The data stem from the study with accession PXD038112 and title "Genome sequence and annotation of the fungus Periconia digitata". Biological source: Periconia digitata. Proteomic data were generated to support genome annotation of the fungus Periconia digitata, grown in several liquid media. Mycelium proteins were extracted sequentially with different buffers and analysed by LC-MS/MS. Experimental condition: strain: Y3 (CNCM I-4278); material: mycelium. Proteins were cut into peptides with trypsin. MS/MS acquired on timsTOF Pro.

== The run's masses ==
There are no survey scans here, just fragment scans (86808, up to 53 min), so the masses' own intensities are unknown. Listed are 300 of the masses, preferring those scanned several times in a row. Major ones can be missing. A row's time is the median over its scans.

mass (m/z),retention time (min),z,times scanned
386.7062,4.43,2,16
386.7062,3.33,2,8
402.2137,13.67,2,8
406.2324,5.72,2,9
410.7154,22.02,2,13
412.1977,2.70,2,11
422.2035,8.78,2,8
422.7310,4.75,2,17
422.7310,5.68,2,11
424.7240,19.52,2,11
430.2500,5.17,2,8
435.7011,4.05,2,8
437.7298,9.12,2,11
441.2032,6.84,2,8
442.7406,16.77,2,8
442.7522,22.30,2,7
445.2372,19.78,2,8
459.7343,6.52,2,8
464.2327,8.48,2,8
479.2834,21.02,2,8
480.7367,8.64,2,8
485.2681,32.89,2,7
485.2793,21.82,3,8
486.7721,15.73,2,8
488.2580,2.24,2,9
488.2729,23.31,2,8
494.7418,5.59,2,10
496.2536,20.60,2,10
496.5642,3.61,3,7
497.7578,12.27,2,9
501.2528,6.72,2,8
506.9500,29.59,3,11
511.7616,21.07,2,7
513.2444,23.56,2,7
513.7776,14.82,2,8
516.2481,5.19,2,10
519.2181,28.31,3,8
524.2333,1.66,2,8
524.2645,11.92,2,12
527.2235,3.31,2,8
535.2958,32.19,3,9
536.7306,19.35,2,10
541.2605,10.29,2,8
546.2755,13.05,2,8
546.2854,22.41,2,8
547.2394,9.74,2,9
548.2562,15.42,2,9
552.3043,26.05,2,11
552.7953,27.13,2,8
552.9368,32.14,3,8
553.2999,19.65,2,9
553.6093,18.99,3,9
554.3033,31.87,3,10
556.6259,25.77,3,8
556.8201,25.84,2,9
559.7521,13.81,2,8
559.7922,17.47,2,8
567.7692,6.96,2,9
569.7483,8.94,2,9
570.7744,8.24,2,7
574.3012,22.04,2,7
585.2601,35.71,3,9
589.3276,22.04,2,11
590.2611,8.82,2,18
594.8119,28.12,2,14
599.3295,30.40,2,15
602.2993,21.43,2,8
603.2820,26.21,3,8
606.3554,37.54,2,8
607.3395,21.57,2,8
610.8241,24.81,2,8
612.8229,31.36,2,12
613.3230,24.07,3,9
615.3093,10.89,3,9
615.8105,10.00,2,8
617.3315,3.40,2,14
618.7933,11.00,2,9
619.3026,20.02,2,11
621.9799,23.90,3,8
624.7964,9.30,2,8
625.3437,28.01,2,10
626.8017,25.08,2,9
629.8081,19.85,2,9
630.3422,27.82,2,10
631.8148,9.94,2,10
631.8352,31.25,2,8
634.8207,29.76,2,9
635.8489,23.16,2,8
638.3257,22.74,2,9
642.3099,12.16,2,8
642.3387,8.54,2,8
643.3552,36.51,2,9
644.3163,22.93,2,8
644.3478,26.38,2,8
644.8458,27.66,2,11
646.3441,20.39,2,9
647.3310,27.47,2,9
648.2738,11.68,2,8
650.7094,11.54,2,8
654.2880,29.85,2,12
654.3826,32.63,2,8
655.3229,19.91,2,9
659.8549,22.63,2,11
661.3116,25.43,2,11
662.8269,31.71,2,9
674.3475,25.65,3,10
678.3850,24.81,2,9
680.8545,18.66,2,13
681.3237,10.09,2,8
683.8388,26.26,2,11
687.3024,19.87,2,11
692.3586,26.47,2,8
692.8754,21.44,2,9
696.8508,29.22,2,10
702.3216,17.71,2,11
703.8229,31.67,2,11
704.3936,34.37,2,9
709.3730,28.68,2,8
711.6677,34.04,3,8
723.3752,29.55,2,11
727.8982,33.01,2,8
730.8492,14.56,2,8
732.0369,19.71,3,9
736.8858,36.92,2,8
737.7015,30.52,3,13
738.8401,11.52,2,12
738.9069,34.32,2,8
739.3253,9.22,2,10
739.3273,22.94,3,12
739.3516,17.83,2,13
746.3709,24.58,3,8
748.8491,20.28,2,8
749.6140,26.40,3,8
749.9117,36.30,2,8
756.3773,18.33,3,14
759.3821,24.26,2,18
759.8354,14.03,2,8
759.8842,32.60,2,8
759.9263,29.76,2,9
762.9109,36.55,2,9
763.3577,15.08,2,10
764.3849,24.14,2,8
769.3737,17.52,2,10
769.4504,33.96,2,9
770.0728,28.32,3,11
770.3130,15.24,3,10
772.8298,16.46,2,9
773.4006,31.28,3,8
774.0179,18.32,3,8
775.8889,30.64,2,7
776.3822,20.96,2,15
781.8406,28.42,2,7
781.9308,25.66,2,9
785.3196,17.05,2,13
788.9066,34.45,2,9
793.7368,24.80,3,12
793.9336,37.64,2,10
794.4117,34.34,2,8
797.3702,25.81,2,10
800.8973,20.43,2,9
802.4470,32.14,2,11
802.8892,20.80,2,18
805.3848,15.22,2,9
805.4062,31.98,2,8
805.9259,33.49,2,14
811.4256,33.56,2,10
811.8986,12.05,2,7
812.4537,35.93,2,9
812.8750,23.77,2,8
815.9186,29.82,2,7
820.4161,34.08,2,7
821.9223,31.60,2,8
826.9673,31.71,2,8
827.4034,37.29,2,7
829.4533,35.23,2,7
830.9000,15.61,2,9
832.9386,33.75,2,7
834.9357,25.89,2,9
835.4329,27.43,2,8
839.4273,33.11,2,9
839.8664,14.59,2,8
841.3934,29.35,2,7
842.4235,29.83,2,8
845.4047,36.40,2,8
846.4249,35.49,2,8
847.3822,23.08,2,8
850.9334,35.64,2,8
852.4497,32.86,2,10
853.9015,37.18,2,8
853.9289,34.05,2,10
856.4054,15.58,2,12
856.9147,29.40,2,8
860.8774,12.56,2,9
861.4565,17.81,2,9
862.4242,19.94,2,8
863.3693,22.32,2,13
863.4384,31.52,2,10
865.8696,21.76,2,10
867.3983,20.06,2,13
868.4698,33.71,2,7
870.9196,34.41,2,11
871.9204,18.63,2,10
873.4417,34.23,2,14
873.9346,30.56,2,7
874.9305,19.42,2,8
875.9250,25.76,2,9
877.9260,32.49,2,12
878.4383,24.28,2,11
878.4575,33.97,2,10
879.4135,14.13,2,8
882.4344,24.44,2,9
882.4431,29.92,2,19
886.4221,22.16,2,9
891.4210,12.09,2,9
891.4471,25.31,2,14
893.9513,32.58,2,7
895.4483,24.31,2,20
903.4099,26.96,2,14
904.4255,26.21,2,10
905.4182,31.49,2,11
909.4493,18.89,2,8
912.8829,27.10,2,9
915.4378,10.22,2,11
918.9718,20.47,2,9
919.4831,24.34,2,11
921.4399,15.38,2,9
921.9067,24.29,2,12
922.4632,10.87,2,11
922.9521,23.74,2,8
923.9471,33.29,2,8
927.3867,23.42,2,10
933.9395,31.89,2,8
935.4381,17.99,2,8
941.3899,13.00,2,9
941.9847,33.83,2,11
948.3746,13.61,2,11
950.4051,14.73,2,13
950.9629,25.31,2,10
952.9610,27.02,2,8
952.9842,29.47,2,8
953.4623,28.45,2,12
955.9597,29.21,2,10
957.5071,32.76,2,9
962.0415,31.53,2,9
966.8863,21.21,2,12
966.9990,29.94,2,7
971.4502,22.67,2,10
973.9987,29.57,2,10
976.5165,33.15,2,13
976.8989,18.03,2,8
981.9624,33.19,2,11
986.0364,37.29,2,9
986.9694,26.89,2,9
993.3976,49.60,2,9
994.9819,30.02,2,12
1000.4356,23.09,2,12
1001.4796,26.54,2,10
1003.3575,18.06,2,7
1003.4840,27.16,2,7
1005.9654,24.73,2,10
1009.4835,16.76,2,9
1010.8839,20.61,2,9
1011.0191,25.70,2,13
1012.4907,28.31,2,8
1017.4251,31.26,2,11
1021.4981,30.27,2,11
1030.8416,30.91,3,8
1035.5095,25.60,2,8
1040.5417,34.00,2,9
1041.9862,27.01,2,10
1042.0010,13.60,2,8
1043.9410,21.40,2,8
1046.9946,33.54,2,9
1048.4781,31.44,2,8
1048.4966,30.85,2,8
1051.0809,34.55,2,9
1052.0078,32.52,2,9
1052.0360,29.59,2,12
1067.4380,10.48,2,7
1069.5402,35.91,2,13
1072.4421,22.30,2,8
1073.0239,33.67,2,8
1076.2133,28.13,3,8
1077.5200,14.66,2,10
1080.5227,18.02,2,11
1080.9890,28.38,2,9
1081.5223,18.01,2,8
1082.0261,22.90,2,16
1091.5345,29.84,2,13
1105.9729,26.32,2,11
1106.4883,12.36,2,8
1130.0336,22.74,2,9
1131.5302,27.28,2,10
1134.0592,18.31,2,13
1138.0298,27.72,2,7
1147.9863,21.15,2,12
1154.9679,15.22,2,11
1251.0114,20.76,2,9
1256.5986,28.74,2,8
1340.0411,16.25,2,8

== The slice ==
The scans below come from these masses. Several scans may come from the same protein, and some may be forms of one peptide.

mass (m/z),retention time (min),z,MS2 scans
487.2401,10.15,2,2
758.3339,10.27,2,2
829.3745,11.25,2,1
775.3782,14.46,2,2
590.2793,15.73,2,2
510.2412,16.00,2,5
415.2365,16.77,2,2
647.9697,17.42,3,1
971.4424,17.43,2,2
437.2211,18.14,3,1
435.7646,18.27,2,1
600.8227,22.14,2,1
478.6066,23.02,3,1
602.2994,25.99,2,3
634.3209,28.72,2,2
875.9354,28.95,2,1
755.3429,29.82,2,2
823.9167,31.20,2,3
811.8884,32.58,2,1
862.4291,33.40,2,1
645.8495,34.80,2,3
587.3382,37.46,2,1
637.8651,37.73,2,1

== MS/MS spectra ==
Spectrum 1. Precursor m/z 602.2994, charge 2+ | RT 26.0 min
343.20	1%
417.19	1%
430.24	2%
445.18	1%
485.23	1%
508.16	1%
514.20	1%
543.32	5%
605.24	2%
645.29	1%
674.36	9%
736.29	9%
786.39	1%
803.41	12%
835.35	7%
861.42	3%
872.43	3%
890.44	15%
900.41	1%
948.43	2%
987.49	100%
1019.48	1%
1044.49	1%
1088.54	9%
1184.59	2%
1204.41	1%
Peak assignments:
y6+	736.29
y7+	835.35
y5+	605.24
y8+	948.43
y9+	1019.48
Suggested sequence: LAALVMDEADR
Confidence: 90%
From: ATP-dependent RNA helicase (PDIGIT_LOCUS3886, A0A9W4U7Q8)

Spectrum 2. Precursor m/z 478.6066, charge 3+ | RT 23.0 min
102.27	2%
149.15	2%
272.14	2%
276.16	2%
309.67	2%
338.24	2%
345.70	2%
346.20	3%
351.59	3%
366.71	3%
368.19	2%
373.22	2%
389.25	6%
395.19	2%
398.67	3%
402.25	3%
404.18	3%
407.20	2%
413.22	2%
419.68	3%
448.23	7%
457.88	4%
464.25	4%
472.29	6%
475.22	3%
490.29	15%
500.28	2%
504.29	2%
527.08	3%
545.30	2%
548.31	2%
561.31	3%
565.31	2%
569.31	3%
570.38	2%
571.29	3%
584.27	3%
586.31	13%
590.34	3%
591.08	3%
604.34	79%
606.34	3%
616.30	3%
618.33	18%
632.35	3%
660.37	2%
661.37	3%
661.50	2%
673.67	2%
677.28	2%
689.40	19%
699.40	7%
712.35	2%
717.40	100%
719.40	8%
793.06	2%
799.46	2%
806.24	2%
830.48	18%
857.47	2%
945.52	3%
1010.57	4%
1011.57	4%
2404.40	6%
Peak assignments:
b7+	717.40
y5+	604.34
a7+	689.40
b8+	830.48
b6+	618.33
y4+	490.29
b7-H2O+	699.40
int. VHPN	448.23
y3+	389.25
y4-H2O+	472.29
y9-NH3+ M+1	1011.57
y9-NH3+	1010.57
b9-NH3++	464.25
a6+	590.34
y11++	632.35
b6++	309.67
y2+	276.16
y7-NH3+	799.46
b5+	504.29
Suggested sequence: GLVHPNVINTITR
Confidence: 99%
From: ATP-dependent RNA helicase (PDIGIT_LOCUS3886, A0A9W4U7Q8)

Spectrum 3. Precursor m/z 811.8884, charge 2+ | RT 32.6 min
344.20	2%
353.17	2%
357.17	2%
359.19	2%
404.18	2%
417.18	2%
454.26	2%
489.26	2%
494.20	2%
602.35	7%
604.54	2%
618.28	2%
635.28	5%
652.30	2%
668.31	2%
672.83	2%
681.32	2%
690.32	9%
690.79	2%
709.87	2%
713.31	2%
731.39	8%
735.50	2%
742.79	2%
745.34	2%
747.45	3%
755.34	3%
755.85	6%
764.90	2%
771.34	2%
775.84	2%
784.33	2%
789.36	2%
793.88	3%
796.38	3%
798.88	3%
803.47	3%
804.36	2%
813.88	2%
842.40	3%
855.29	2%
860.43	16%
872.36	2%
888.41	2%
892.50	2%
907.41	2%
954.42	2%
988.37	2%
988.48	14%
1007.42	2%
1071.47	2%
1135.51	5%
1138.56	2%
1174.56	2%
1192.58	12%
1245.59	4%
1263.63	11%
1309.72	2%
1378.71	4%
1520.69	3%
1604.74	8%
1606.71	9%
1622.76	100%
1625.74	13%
Peak assignments:
precursor+	1622.76
y7+	860.43
y8+	988.48
y10+	1192.58
y11+	1263.63
y6+	731.39
y5+	602.35
b6+	635.28
y11-H2O+	1245.59
y13++	755.34
b7-H2O+	745.34
y10-H2O+	1174.56
y4+	489.26
Suggested sequence: LMDAGFQEEIDNIK
Confidence: 99%
From: ATP-dependent RNA helicase (PDIGIT_LOCUS3886, A0A9W4U7Q8)

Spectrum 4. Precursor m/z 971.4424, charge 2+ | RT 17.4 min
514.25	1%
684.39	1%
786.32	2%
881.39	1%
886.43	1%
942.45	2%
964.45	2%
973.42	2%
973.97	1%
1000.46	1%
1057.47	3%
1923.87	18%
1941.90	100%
Peak assignments:
precursor+	1941.90
y9+	1057.47
y8+	942.45
b10+	1000.46
Suggested sequence: QVGAAEVTEDVAEEHETK
Confidence: 60%
From: ATP-dependent RNA helicase (PDIGIT_LOCUS3886, A0A9W4U7Q8), if the peptide is right

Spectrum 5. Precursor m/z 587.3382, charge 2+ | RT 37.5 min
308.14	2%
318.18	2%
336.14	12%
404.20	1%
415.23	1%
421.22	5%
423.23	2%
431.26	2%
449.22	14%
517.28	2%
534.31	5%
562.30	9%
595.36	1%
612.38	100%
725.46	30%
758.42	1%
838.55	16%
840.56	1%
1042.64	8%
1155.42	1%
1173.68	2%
Peak assignments:
y5+	612.38
y6+	725.46
y7+	838.55
b4+	449.22
b3+	336.14
b5+	562.30
a5+	534.31
a4+	421.22
precursor+	1173.68
a3+	308.14
int. GFL	318.18
int. GFLI	431.26
b7+	758.42
Suggested sequence: MGFLIPVIQR
Confidence: 99%
From: ATP-dependent RNA helicase (PDIGIT_LOCUS3886, A0A9W4U7Q8)

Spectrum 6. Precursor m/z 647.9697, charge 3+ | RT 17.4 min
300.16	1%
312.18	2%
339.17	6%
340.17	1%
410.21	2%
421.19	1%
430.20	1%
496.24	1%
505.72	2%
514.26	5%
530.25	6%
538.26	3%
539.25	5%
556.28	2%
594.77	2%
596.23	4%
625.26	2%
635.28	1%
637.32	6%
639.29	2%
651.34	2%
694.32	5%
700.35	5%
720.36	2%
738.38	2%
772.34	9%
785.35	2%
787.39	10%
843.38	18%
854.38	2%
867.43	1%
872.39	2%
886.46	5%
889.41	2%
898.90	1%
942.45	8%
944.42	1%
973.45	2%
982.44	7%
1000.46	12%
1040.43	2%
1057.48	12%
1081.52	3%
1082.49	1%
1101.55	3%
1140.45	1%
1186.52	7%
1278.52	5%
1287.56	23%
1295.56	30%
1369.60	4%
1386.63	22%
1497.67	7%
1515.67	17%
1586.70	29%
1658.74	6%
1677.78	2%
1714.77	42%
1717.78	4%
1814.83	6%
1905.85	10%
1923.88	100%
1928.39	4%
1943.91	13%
Peak assignments:
y16+	1714.77
y14+	1586.70
y11+	1287.56
y12+	1386.63
y7+	843.38
y13+	1515.67
b10+	1000.46
y9+	1057.48
y6+	772.34
y8+	942.45
b10-H2O+	982.44
y10+	1186.52
y13-H2O+	1497.67
b7-H2O+	637.32
b4-NH3+	339.17
b6-NH3+	539.25
y4+	514.26
y12-NH3+	1369.60
b6-H2O+	538.26
b11-H2O+	1081.52
b8-H2O+	738.38
y9-NH3+	1040.43
b6+	556.28
b5-NH3+	410.21
y14-NH3++	785.35
b17-H2O++	889.41
b11-NH3+	1082.49
y17-NH3++	898.90
y11-H2O++	635.28
y4-H2O+	496.24
Suggested sequence: QVGAAEVTEDVAEEHETK
Confidence: 99%
From: ATP-dependent RNA helicase (PDIGIT_LOCUS3886, A0A9W4U7Q8)

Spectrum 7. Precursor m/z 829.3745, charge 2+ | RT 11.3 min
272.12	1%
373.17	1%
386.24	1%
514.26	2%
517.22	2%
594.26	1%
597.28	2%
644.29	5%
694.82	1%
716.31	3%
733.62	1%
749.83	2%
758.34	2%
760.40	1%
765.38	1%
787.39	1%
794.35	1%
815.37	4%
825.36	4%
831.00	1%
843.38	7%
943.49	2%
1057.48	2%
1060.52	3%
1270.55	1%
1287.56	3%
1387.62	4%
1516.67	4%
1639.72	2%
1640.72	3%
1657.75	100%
Relative to scan 6, the neutral mass is about 284.15 Da lighter. The peaks in common include scan 6's y4+, y7+, y9+ and y11+. Shifted by that mass: that scan's b6+ to 272.12 (b3+ here), b10+ to 716.31 (b7+ here).
Peak assignments:
precursor+	1657.75
y7+	843.38
y11++	644.29
b8+	815.37
y7-H2O+	825.36
b7+	716.31
y11+	1287.56
y13-NH3++	749.83
y4+	514.26
y13++	758.34
y9+	1057.48
y11-NH3+	1270.55
b3+	272.12
Suggested sequence: AAEVTEDVAEEHETK
Confidence: 90%
From: ATP-dependent RNA helicase (PDIGIT_LOCUS3886, A0A9W4U7Q8)

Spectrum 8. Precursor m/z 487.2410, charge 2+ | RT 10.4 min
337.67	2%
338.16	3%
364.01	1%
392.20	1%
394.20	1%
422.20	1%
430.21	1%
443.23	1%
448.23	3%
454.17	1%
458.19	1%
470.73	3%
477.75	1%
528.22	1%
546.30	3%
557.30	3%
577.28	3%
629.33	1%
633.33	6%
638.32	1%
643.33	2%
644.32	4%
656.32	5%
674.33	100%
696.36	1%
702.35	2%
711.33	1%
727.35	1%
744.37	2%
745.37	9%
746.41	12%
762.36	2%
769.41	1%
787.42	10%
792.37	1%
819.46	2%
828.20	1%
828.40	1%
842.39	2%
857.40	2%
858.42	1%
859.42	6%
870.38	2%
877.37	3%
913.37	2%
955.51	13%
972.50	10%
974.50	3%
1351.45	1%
Peak assignments:
y6+	674.33
y7+	787.42
y6-H2O+	656.32
y5+	577.28
y4+	448.23
y6++	337.67
y7++	394.20
int. PEETA	528.22
y7-H2O+	769.41
Suggested sequence: GEIPEETAK
Confidence: 99%
From: ATP-dependent RNA helicase (PDIGIT_LOCUS3886, A0A9W4U7Q8)

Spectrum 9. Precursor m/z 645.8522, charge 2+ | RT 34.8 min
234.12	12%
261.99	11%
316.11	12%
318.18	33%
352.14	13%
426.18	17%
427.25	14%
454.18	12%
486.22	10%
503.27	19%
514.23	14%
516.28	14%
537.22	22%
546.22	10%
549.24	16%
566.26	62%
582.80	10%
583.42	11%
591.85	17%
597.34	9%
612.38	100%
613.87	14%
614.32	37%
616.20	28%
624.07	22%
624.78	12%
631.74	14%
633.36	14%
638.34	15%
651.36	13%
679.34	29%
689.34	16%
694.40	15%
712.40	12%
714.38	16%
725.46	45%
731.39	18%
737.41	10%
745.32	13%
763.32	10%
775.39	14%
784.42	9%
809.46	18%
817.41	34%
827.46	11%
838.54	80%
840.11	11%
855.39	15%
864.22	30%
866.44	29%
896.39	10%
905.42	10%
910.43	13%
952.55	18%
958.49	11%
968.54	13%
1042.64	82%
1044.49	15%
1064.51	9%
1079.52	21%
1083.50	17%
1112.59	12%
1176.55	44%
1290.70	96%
Relative to scan 5, this peptide measures about 117.03 Da heavier. Recurring here: that scan's y5+, y6+ and y7+. Shifted by that mass: scan 5's b4+ to 566.26 (b5+ here), b5+ to 679.34 (b6+ here).
Peak assignments:
y5+	612.38
precursor+	1290.70
y9+	1042.64
y7+	838.54
b5+	566.26
y6+	725.46
int. GFL	318.18
b6+	679.34
Suggested sequence: TM[Oxidation]GFLIPVIQR
Confidence: 90%
From: ATP-dependent RNA helicase (PDIGIT_LOCUS3886, A0A9W4U7Q8)

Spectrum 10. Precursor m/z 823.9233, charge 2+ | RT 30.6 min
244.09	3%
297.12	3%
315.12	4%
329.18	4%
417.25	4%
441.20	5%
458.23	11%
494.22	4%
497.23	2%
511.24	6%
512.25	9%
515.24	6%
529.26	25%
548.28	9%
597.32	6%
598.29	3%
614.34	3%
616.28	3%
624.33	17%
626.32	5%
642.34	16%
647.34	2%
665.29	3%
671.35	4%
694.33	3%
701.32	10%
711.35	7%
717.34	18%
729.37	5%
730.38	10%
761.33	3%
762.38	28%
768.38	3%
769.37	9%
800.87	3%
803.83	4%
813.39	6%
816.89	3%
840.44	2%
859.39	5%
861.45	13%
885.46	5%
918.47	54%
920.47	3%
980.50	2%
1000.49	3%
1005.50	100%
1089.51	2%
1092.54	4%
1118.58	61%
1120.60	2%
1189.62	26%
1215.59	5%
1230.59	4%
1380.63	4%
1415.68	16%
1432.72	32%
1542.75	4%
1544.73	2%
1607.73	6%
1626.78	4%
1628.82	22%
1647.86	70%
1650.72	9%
Peak assignments:
y10+	1005.50
y11+	1118.58
y9+	918.47
y14+	1432.72
y7+	762.38
y12+	1189.62
b5+	529.26
b6-H2O+	624.33
y14-NH3+	1415.68
b6+	642.34
y8+	861.45
b4+	458.23
y5+	548.28
b8-NH3+	769.37
b7-H2O+	711.35
b5-H2O+	511.24
b7+	729.37
b4-NH3+	441.20
b9+	885.46
y4+	417.25
b3+	329.18
b12+	1230.59
b10+	1000.49
b8-H2O+	768.38
Suggested sequence: TINEALSGVDVMAQAK
Confidence: 99%
From: ATP-dependent RNA helicase (PDIGIT_LOCUS3886, A0A9W4U7Q8)

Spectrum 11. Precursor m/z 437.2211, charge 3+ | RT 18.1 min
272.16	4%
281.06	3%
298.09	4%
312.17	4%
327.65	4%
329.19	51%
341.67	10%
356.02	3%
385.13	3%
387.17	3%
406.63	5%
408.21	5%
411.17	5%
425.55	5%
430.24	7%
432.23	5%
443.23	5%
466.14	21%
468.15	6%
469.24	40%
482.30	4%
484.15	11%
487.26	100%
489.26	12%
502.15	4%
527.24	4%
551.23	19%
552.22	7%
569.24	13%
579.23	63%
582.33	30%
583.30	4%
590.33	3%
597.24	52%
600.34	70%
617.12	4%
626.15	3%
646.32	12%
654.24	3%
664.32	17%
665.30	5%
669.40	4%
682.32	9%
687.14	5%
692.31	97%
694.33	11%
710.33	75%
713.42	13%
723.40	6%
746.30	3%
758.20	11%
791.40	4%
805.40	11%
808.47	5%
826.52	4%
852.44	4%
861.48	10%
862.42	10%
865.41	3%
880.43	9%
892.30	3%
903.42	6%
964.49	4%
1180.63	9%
Peak assignments:
y5+	487.26
b6-H2O+	692.31
b6+	710.33
y6+	600.34
b5-H2O+	579.23
b5+	597.24
y3+	329.19
y5-H2O+	469.24
y6-H2O+	582.33
b4-H2O+	466.14
a5+	569.24
y7+	713.42
b4+	484.15
b7-H2O+	805.40
b8-H2O+	862.42
y11+	1180.63
b8+	880.43
y4+	430.24
int. C[Carbamidomethyl]HL	411.17
y3-NH3+	312.17
a8+	852.44
int. C[Carbamidomethyl]H	298.09
int. IGT	272.16
y9++	482.30
y8+	826.52
Suggested sequence: EGC[Carbamidomethyl]HLLIGTPGR
Confidence: 99%
From: ATP-dependent RNA helicase (PDIGIT_LOCUS3886, A0A9W4U7Q8)

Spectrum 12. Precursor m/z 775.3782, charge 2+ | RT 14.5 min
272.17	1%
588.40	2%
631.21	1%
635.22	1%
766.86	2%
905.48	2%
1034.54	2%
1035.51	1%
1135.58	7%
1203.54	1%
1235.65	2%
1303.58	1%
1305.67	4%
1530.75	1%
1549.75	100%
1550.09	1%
Peak assignments:
precursor+	1549.75
y10+	1135.58
y12+	1305.67
precursor-NH3++	766.86
y9+	1034.54
y8+	905.48
y5+	588.40
b11+	1203.54
Suggested sequence: DEAVTESDDKLVTK
Confidence: 90%
From: ATP-dependent RNA helicase (PDIGIT_LOCUS3886, A0A9W4U7Q8)

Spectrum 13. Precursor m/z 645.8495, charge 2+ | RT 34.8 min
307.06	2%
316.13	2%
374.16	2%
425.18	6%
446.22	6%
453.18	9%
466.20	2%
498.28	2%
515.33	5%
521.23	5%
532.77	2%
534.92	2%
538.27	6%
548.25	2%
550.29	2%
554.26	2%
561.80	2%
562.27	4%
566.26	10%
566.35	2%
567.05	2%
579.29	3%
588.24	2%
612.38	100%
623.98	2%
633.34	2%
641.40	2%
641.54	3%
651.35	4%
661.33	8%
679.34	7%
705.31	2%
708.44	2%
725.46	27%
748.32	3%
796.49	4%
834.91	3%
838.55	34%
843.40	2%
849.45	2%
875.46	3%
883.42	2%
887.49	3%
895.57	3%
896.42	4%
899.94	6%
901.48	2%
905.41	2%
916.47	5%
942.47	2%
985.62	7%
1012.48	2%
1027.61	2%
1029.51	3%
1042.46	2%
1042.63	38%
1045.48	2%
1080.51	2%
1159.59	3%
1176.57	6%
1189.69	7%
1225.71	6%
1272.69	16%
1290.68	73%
Same precursor as scan 9 and at about the same time. The peaks in common include that scan's b5+, b6+, y5+, y6+, y7+ and y9+.
Peak assignments:
y5+	612.38
y9+	1042.63
y7+	838.55
y6+	725.46
b5+	566.26
b4+	453.18
b6-H2O+	661.33
b6+	679.34
y8+	985.62
a4+	425.18
a5+	538.27
y4+	515.33
a6+	651.35
b8+	875.46
b5-H2O+	548.25
Suggested sequence: TM[Oxidation]GFLIPVIQR
Confidence: 90%
From: ATP-dependent RNA helicase (PDIGIT_LOCUS3886, A0A9W4U7Q8)

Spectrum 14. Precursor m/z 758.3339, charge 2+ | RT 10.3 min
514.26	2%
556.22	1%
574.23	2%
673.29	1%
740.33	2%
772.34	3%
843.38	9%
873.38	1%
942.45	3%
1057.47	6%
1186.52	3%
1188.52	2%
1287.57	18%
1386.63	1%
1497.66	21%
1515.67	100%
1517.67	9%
Compared with scan 7, this peptide measures about 142.08 Da lighter. Shared peaks include scan 7's y4+, y7+, y9+ and y11+. Shifted by that mass: scan 7's b7+ to 574.23 (b5+ here), b8+ to 673.29 (b6+ here).
Peak assignments:
precursor+	1515.67
y11+	1287.57
y7+	843.38
y9+	1057.47
y10+	1186.52
y8+	942.45
y6+	772.34
b5+	574.23
y4+	514.26
b6+	673.29
y12+	1386.63
b5-H2O+	556.22
b8+	873.38
Suggested sequence: EVTEDVAEEHETK
Confidence: 99%
From: ATP-dependent RNA helicase (PDIGIT_LOCUS3886, A0A9W4U7Q8)

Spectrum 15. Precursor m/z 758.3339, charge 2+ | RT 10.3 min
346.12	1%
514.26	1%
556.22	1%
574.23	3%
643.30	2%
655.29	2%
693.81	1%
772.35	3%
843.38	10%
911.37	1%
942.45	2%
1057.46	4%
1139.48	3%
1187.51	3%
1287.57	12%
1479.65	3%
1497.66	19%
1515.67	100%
Same precursor as scan 14 and at about the same time. Recurring here: that scan's b5+, y4+, y6+, y7+, y8+, y9+ and y11+.
Peak assignments:
precursor+	1515.67
y11+	1287.57
y7+	843.38
y9+	1057.46
b5+	574.23
y6+	772.35
b10+	1139.48
y8+	942.45
y5+	643.30
b6-H2O+	655.29
y12++	693.81
b5-H2O+	556.22
y4+	514.26
int. TED	346.12
Suggested sequence: EVTEDVAEEHETK
Confidence: 99%
From: ATP-dependent RNA helicase (PDIGIT_LOCUS3886, A0A9W4U7Q8)

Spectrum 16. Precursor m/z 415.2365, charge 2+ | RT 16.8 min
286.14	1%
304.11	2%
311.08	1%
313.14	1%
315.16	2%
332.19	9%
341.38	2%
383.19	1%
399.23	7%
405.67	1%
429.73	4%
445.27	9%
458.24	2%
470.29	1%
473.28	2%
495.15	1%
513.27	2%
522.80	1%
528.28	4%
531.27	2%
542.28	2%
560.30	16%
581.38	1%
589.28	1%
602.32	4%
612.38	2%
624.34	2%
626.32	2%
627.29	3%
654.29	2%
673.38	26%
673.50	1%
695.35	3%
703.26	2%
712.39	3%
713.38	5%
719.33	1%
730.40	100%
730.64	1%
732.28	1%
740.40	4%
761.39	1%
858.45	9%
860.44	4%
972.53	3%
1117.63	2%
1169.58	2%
Peak assignments: nothing assigned
Suggested sequence: not identified

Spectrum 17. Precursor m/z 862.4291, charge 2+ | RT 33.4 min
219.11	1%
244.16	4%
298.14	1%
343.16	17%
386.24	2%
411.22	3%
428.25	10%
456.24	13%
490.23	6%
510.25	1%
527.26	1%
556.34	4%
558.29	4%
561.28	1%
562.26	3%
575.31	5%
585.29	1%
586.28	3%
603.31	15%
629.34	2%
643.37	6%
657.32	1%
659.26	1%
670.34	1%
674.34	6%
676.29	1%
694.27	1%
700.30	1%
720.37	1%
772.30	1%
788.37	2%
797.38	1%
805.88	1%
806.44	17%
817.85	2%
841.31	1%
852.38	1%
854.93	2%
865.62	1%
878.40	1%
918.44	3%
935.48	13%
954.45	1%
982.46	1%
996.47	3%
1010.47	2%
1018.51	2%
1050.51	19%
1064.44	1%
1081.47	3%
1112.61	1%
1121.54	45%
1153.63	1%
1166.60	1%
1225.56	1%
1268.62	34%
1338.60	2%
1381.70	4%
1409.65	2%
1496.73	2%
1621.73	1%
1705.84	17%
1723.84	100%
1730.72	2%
Peak assignments:
precursor+	1723.84
y11+	1121.54
y12+	1268.62
y10+	1050.51
b3+	343.16
y8+	806.44
b5+	603.31
y9+	935.48
b4+	456.24
a4+	428.25
y7+	643.37
int. NDIF	490.23
b6+	674.34
y13+	1381.70
y6+	556.34
y2+	244.16
b9+	1081.47
b5-NH3+	586.28
y9-NH3+	918.44
y4+	386.24
b12+	1338.60
y14+	1496.73
b13+	1409.65
y11++	561.28
y15++	805.88
b6-NH3+	657.32
b9-NH3+	1064.44
y15-NH3++	797.38
b11+	1225.56
b5-H2O+	585.29
Suggested sequence: LNDIFADEYSGIAAPK
Confidence: 99%
From: ATP-dependent RNA helicase (PDIGIT_LOCUS3886, A0A9W4U7Q8)

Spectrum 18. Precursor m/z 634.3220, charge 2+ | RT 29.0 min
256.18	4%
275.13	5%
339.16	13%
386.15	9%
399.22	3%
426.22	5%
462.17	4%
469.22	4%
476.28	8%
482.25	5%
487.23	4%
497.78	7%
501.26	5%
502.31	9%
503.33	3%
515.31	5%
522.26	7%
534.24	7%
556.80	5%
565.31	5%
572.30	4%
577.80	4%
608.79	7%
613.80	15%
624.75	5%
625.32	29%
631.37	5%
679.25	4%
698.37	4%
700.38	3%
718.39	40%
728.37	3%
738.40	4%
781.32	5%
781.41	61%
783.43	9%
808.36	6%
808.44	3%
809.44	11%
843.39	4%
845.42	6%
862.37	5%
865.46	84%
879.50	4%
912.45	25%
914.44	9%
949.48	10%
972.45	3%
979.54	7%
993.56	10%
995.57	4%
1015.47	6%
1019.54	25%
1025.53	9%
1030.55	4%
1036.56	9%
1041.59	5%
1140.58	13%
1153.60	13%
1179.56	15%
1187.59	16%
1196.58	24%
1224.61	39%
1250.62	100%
Peak assignments:
y7+	781.41
precursor-H2O++	625.32
y8+	912.45
b3-NH3+	339.16
y9+	1025.53
y4+	476.28
b4+	487.23
b4-H2O+	469.22
Suggested sequence: QNLMFSATLSR
Confidence: 75%
From: ATP-dependent RNA helicase (PDIGIT_LOCUS3886, A0A9W4U7Q8), if the peptide is right

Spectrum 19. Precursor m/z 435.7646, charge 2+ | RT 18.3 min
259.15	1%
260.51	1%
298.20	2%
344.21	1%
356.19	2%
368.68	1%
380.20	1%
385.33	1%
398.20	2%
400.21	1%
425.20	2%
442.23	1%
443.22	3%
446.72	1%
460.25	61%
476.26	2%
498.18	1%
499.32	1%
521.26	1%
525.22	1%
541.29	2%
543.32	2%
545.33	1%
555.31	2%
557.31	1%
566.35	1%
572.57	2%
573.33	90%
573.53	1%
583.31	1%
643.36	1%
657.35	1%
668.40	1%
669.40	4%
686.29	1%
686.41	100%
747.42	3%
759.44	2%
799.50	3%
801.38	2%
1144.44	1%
Peak assignments:
y6+	686.41
y5+	573.33
y4+	460.25
y6-NH3+	669.40
y4-NH3+	443.22
y7+	799.50
y3-NH3+	356.19
y6-H2O+	668.40
Suggested sequence: AIIISPTR
Confidence: 90%
From: ATP-dependent RNA helicase (PDIGIT_LOCUS3886, A0A9W4U7Q8)

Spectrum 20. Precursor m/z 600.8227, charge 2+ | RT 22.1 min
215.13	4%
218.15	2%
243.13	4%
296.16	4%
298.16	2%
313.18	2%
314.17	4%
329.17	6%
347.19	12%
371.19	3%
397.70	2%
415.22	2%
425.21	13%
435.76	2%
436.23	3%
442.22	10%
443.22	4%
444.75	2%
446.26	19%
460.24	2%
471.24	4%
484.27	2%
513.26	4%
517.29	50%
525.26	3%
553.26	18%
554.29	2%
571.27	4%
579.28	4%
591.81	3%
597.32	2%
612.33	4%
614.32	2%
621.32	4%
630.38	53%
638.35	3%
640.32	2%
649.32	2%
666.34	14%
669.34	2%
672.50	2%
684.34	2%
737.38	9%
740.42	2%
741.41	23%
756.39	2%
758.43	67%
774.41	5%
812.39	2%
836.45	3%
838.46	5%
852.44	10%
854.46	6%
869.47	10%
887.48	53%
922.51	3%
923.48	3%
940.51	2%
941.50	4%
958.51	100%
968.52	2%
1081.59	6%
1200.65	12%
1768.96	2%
Peak assignments:
y9+	958.51
y7+	758.43
y8+	887.48
y6+	630.38
y5+	517.29
y7-NH3+	741.41
y4+	446.26
b5-H2O+	553.26
b6-H2O+	666.34
b4-H2O+	425.21
y3+	347.19
y8-H2O+	869.47
int. LAEQ	442.22
b7-H2O+	737.38
b8+	854.46
b4+	443.22
b3-H2O+	296.16
b3+	314.17
b5+	571.27
b2+	243.13
y9-NH3++	471.24
y9-NH3+	941.50
a2+	215.13
precursor-H2O++	591.81
b8-H2O+	836.45
int. EQI	371.19
y7-H2O+	740.42
b6+	684.34
y2+	218.15
y9-H2O+	940.51
int. QIA	313.18
Suggested sequence: ELAEQIAVEAK
Confidence: 99%
From: ATP-dependent RNA helicase (PDIGIT_LOCUS3886, A0A9W4U7Q8)

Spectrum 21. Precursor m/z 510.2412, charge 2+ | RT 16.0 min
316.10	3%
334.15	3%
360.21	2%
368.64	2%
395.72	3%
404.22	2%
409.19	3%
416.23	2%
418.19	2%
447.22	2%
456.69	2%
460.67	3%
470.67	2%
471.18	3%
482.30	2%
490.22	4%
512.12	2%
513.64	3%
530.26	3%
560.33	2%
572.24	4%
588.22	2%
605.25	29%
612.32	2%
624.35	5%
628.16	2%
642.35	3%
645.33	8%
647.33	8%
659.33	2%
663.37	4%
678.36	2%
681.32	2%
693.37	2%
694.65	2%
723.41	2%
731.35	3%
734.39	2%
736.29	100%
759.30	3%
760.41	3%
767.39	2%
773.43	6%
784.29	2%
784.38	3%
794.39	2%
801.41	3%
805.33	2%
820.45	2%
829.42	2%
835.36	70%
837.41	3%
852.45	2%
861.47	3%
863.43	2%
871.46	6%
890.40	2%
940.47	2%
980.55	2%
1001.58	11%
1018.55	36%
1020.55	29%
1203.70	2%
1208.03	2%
Relative to scan 1, this peptide measures about 184.12 Da lighter. Shared peaks include scan 1's y5+, y6+ and y7+.
Peak assignments:
y6+	736.29
y7+	835.36
y5+	605.25
y4+	490.22
b5+	530.26
y7-H2O++	409.19
y6++	368.64
y5-NH3+	588.22
y7++	418.19
Suggested sequence: ALVMDEADR
Confidence: 95%
From: ATP-dependent RNA helicase (PDIGIT_LOCUS3886, A0A9W4U7Q8)

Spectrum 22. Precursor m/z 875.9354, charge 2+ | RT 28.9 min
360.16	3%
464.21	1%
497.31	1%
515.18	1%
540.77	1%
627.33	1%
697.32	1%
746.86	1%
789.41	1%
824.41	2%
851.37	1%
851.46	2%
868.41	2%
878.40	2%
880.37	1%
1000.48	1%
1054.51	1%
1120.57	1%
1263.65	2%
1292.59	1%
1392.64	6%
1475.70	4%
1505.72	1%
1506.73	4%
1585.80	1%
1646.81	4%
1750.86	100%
Peak assignments:
precursor+	1750.86
y13+	1506.73
b3+	360.16
y10+	1263.65
Suggested sequence: LMDAGFQEEIDNIKK
Confidence: 60%
From: ATP-dependent RNA helicase (PDIGIT_LOCUS3886, A0A9W4U7Q8), if the peptide is right

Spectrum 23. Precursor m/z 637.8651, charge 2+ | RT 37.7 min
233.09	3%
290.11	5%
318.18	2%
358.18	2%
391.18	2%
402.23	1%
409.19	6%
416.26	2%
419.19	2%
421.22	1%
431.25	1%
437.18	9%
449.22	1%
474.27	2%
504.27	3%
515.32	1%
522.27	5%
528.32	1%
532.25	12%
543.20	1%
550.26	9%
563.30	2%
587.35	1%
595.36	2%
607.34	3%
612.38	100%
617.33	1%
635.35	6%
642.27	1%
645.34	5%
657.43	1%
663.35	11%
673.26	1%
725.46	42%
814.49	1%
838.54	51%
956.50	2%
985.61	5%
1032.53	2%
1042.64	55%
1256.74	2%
Relative to scan 13, this peptide measures about 15.97 Da lighter. Shared peaks include that scan's y4+, y5+, y6+, y7+, y8+ and y9+.
Peak assignments:
y5+	612.38
y9+	1042.64
y7+	838.54
y6+	725.46
b5-H2O+	532.25
b6+	663.35
b5+	550.26
b4+	437.18
a4+	409.19
a6+	635.35
y8+	985.61
b3+	290.11
b6-H2O+	645.34
b2+	233.09
int. GFL	318.18
y5-NH3+	595.36
y3+	416.26
y4+	515.32
y10++	587.35
Suggested sequence: TMGFLIPVIQR
Confidence: 99%
From: ATP-dependent RNA helicase (PDIGIT_LOCUS3886, A0A9W4U7Q8)

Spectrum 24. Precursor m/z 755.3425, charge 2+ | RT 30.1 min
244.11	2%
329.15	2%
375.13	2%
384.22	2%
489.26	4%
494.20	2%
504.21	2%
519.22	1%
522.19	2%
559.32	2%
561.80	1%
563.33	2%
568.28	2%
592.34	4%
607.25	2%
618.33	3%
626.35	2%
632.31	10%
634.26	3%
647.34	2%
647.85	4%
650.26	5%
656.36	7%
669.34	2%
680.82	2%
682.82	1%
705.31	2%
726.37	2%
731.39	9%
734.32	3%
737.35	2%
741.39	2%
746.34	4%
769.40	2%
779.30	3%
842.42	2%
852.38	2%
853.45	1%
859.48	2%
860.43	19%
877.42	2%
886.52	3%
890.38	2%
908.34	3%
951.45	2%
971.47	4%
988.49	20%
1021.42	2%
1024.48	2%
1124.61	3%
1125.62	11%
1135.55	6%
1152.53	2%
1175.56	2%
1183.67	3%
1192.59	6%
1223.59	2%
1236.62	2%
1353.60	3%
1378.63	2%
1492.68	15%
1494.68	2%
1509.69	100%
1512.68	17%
Against scan 3, this peptide measures about 113.09 Da lighter. Recurring here: that scan's y4+, y6+, y7+, y8+ and y10+. Shifted by that mass: that scan's b6+ to 522.19 (b5+ here).
Peak assignments:
precursor+	1509.69
y8+	988.49
y7+	860.43
y11++	632.31
y6+	731.39
y9+	1135.55
y10+	1192.59
b6+	650.26
precursor-H2O++	746.34
y8-NH3+	971.47
y4+	489.26
b7+	779.30
b8+	908.34
y7-H2O+	842.42
b5+	522.19
a5+	494.20
b4+	375.13
b9+	1021.42
y9++	568.28
y12+	1378.63
y10-NH3+	1175.56
y12-H2O++	680.82
Suggested sequence: MDAGFQEEIDNIK
Confidence: 99%
From: ATP-dependent RNA helicase (PDIGIT_LOCUS3886, A0A9W4U7Q8)

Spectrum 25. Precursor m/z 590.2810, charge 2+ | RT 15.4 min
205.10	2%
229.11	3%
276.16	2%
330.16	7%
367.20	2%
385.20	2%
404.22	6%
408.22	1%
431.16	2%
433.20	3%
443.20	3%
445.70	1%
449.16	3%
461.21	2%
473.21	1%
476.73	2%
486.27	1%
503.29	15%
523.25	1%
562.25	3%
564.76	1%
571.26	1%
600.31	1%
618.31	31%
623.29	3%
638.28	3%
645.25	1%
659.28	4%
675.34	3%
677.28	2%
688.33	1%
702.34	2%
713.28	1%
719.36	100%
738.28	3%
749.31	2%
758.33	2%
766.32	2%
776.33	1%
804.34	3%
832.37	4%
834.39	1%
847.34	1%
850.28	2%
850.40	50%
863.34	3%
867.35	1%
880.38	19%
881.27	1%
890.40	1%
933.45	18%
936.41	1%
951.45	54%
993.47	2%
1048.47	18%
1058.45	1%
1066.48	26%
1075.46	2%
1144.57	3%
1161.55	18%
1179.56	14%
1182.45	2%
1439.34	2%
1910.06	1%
Peak assignments:
y6+	719.36
y8+	951.45
y7+	850.40
y5+	618.31
y9+	1066.48
y9-H2O+	1048.47
y8-H2O+	933.45
y4+	503.29
precursor+	1179.56
b3+	330.16
y3+	404.22
b6-H2O+	659.28
b5+	562.25
y2+	276.16
y6-NH3+	702.34
b6+	677.28
b4+	461.21
b7-H2O+	758.33
y4-NH3+	486.27
y5-H2O+	600.31
b7+	776.33
Suggested sequence: LDTMTDVQTR
Confidence: 99%
From: ATP-dependent RNA helicase (PDIGIT_LOCUS3886, A0A9W4U7Q8)

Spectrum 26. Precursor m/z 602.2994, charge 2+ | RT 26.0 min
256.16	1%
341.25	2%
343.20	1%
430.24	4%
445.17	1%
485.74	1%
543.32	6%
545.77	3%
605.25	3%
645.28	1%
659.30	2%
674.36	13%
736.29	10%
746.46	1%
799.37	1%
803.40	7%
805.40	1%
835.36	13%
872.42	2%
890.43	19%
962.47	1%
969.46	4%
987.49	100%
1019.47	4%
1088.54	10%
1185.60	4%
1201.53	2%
Same precursor as scan 1 and at about the same time. The peaks in common include that scan's y5+, y6+, y7+ and y9+.
Peak assignments:
y7+	835.36
y6+	736.29
y9+	1019.47
y5+	605.25
y10++	545.77
b3+	256.16
Suggested sequence: LAALVMDEADR
Confidence: 99%
From: ATP-dependent RNA helicase (PDIGIT_LOCUS3886, A0A9W4U7Q8)

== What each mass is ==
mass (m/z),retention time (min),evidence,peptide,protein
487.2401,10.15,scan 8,GEIPEETAK,ATP-dependent RNA helicase (A0A9W4U7Q8)
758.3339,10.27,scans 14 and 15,EVTEDVAEEHETK,ATP-dependent RNA helicase (A0A9W4U7Q8)
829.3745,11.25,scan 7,AAEVTEDVAEEHETK,ATP-dependent RNA helicase (A0A9W4U7Q8)
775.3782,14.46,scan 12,DEAVTESDDKLVTK,ATP-dependent RNA helicase (A0A9W4U7Q8)
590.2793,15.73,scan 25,LDTMTDVQTR,ATP-dependent RNA helicase (A0A9W4U7Q8)
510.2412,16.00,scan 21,ALVMDEADR,ATP-dependent RNA helicase (A0A9W4U7Q8)
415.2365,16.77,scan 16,no label,-
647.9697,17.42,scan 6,QVGAAEVTEDVAEEHETK,ATP-dependent RNA helicase (A0A9W4U7Q8)
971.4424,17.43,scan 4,QVGAAEVTEDVAEEHETK (uncertain),"ATP-dependent RNA helicase (A0A9W4U7Q8), if the peptide is right"
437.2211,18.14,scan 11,EGC[Carbamidomethyl]HLLIGTPGR,ATP-dependent RNA helicase (A0A9W4U7Q8)
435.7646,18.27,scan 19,AIIISPTR,ATP-dependent RNA helicase (A0A9W4U7Q8)
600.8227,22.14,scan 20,ELAEQIAVEAK,ATP-dependent RNA helicase (A0A9W4U7Q8)
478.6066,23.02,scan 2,GLVHPNVINTITR,ATP-dependent RNA helicase (A0A9W4U7Q8)
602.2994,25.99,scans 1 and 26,LAALVMDEADR,ATP-dependent RNA helicase (A0A9W4U7Q8)
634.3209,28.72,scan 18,QNLMFSATLSR (uncertain),"ATP-dependent RNA helicase (A0A9W4U7Q8), if the peptide is right"
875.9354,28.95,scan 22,LMDAGFQEEIDNIKK (uncertain),"ATP-dependent RNA helicase (A0A9W4U7Q8), if the peptide is right"
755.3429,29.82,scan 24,MDAGFQEEIDNIK,ATP-dependent RNA helicase (A0A9W4U7Q8)
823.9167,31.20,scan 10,TINEALSGVDVMAQAK,ATP-dependent RNA helicase (A0A9W4U7Q8)
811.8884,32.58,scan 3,LMDAGFQEEIDNIK,ATP-dependent RNA helicase (A0A9W4U7Q8)
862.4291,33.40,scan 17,LNDIFADEYSGIAAPK,ATP-dependent RNA helicase (A0A9W4U7Q8)
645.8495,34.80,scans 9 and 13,TM[Oxidation]GFLIPVIQR,ATP-dependent RNA helicase (A0A9W4U7Q8)
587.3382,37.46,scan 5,MGFLIPVIQR,ATP-dependent RNA helicase (A0A9W4U7Q8)
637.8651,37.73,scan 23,TMGFLIPVIQR,ATP-dependent RNA helicase (A0A9W4U7Q8)

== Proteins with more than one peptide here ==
- Scans 1, 2, 3, 5, 6, 7, 8, 9, 10, 11, 12, 13, 14, 15, 17, 19, 20, 21, 23, 24, 25 and 26: 18 peptides of ATP-dependent RNA helicase (PDIGIT_LOCUS3886, A0A9W4U7Q8). These scans cover residues 60-91, 99-111, 115-140, 146-156, 181-199, 228-280 and 517-525 of its 668 residues. Scans 4, 18 and 22 may belong here too.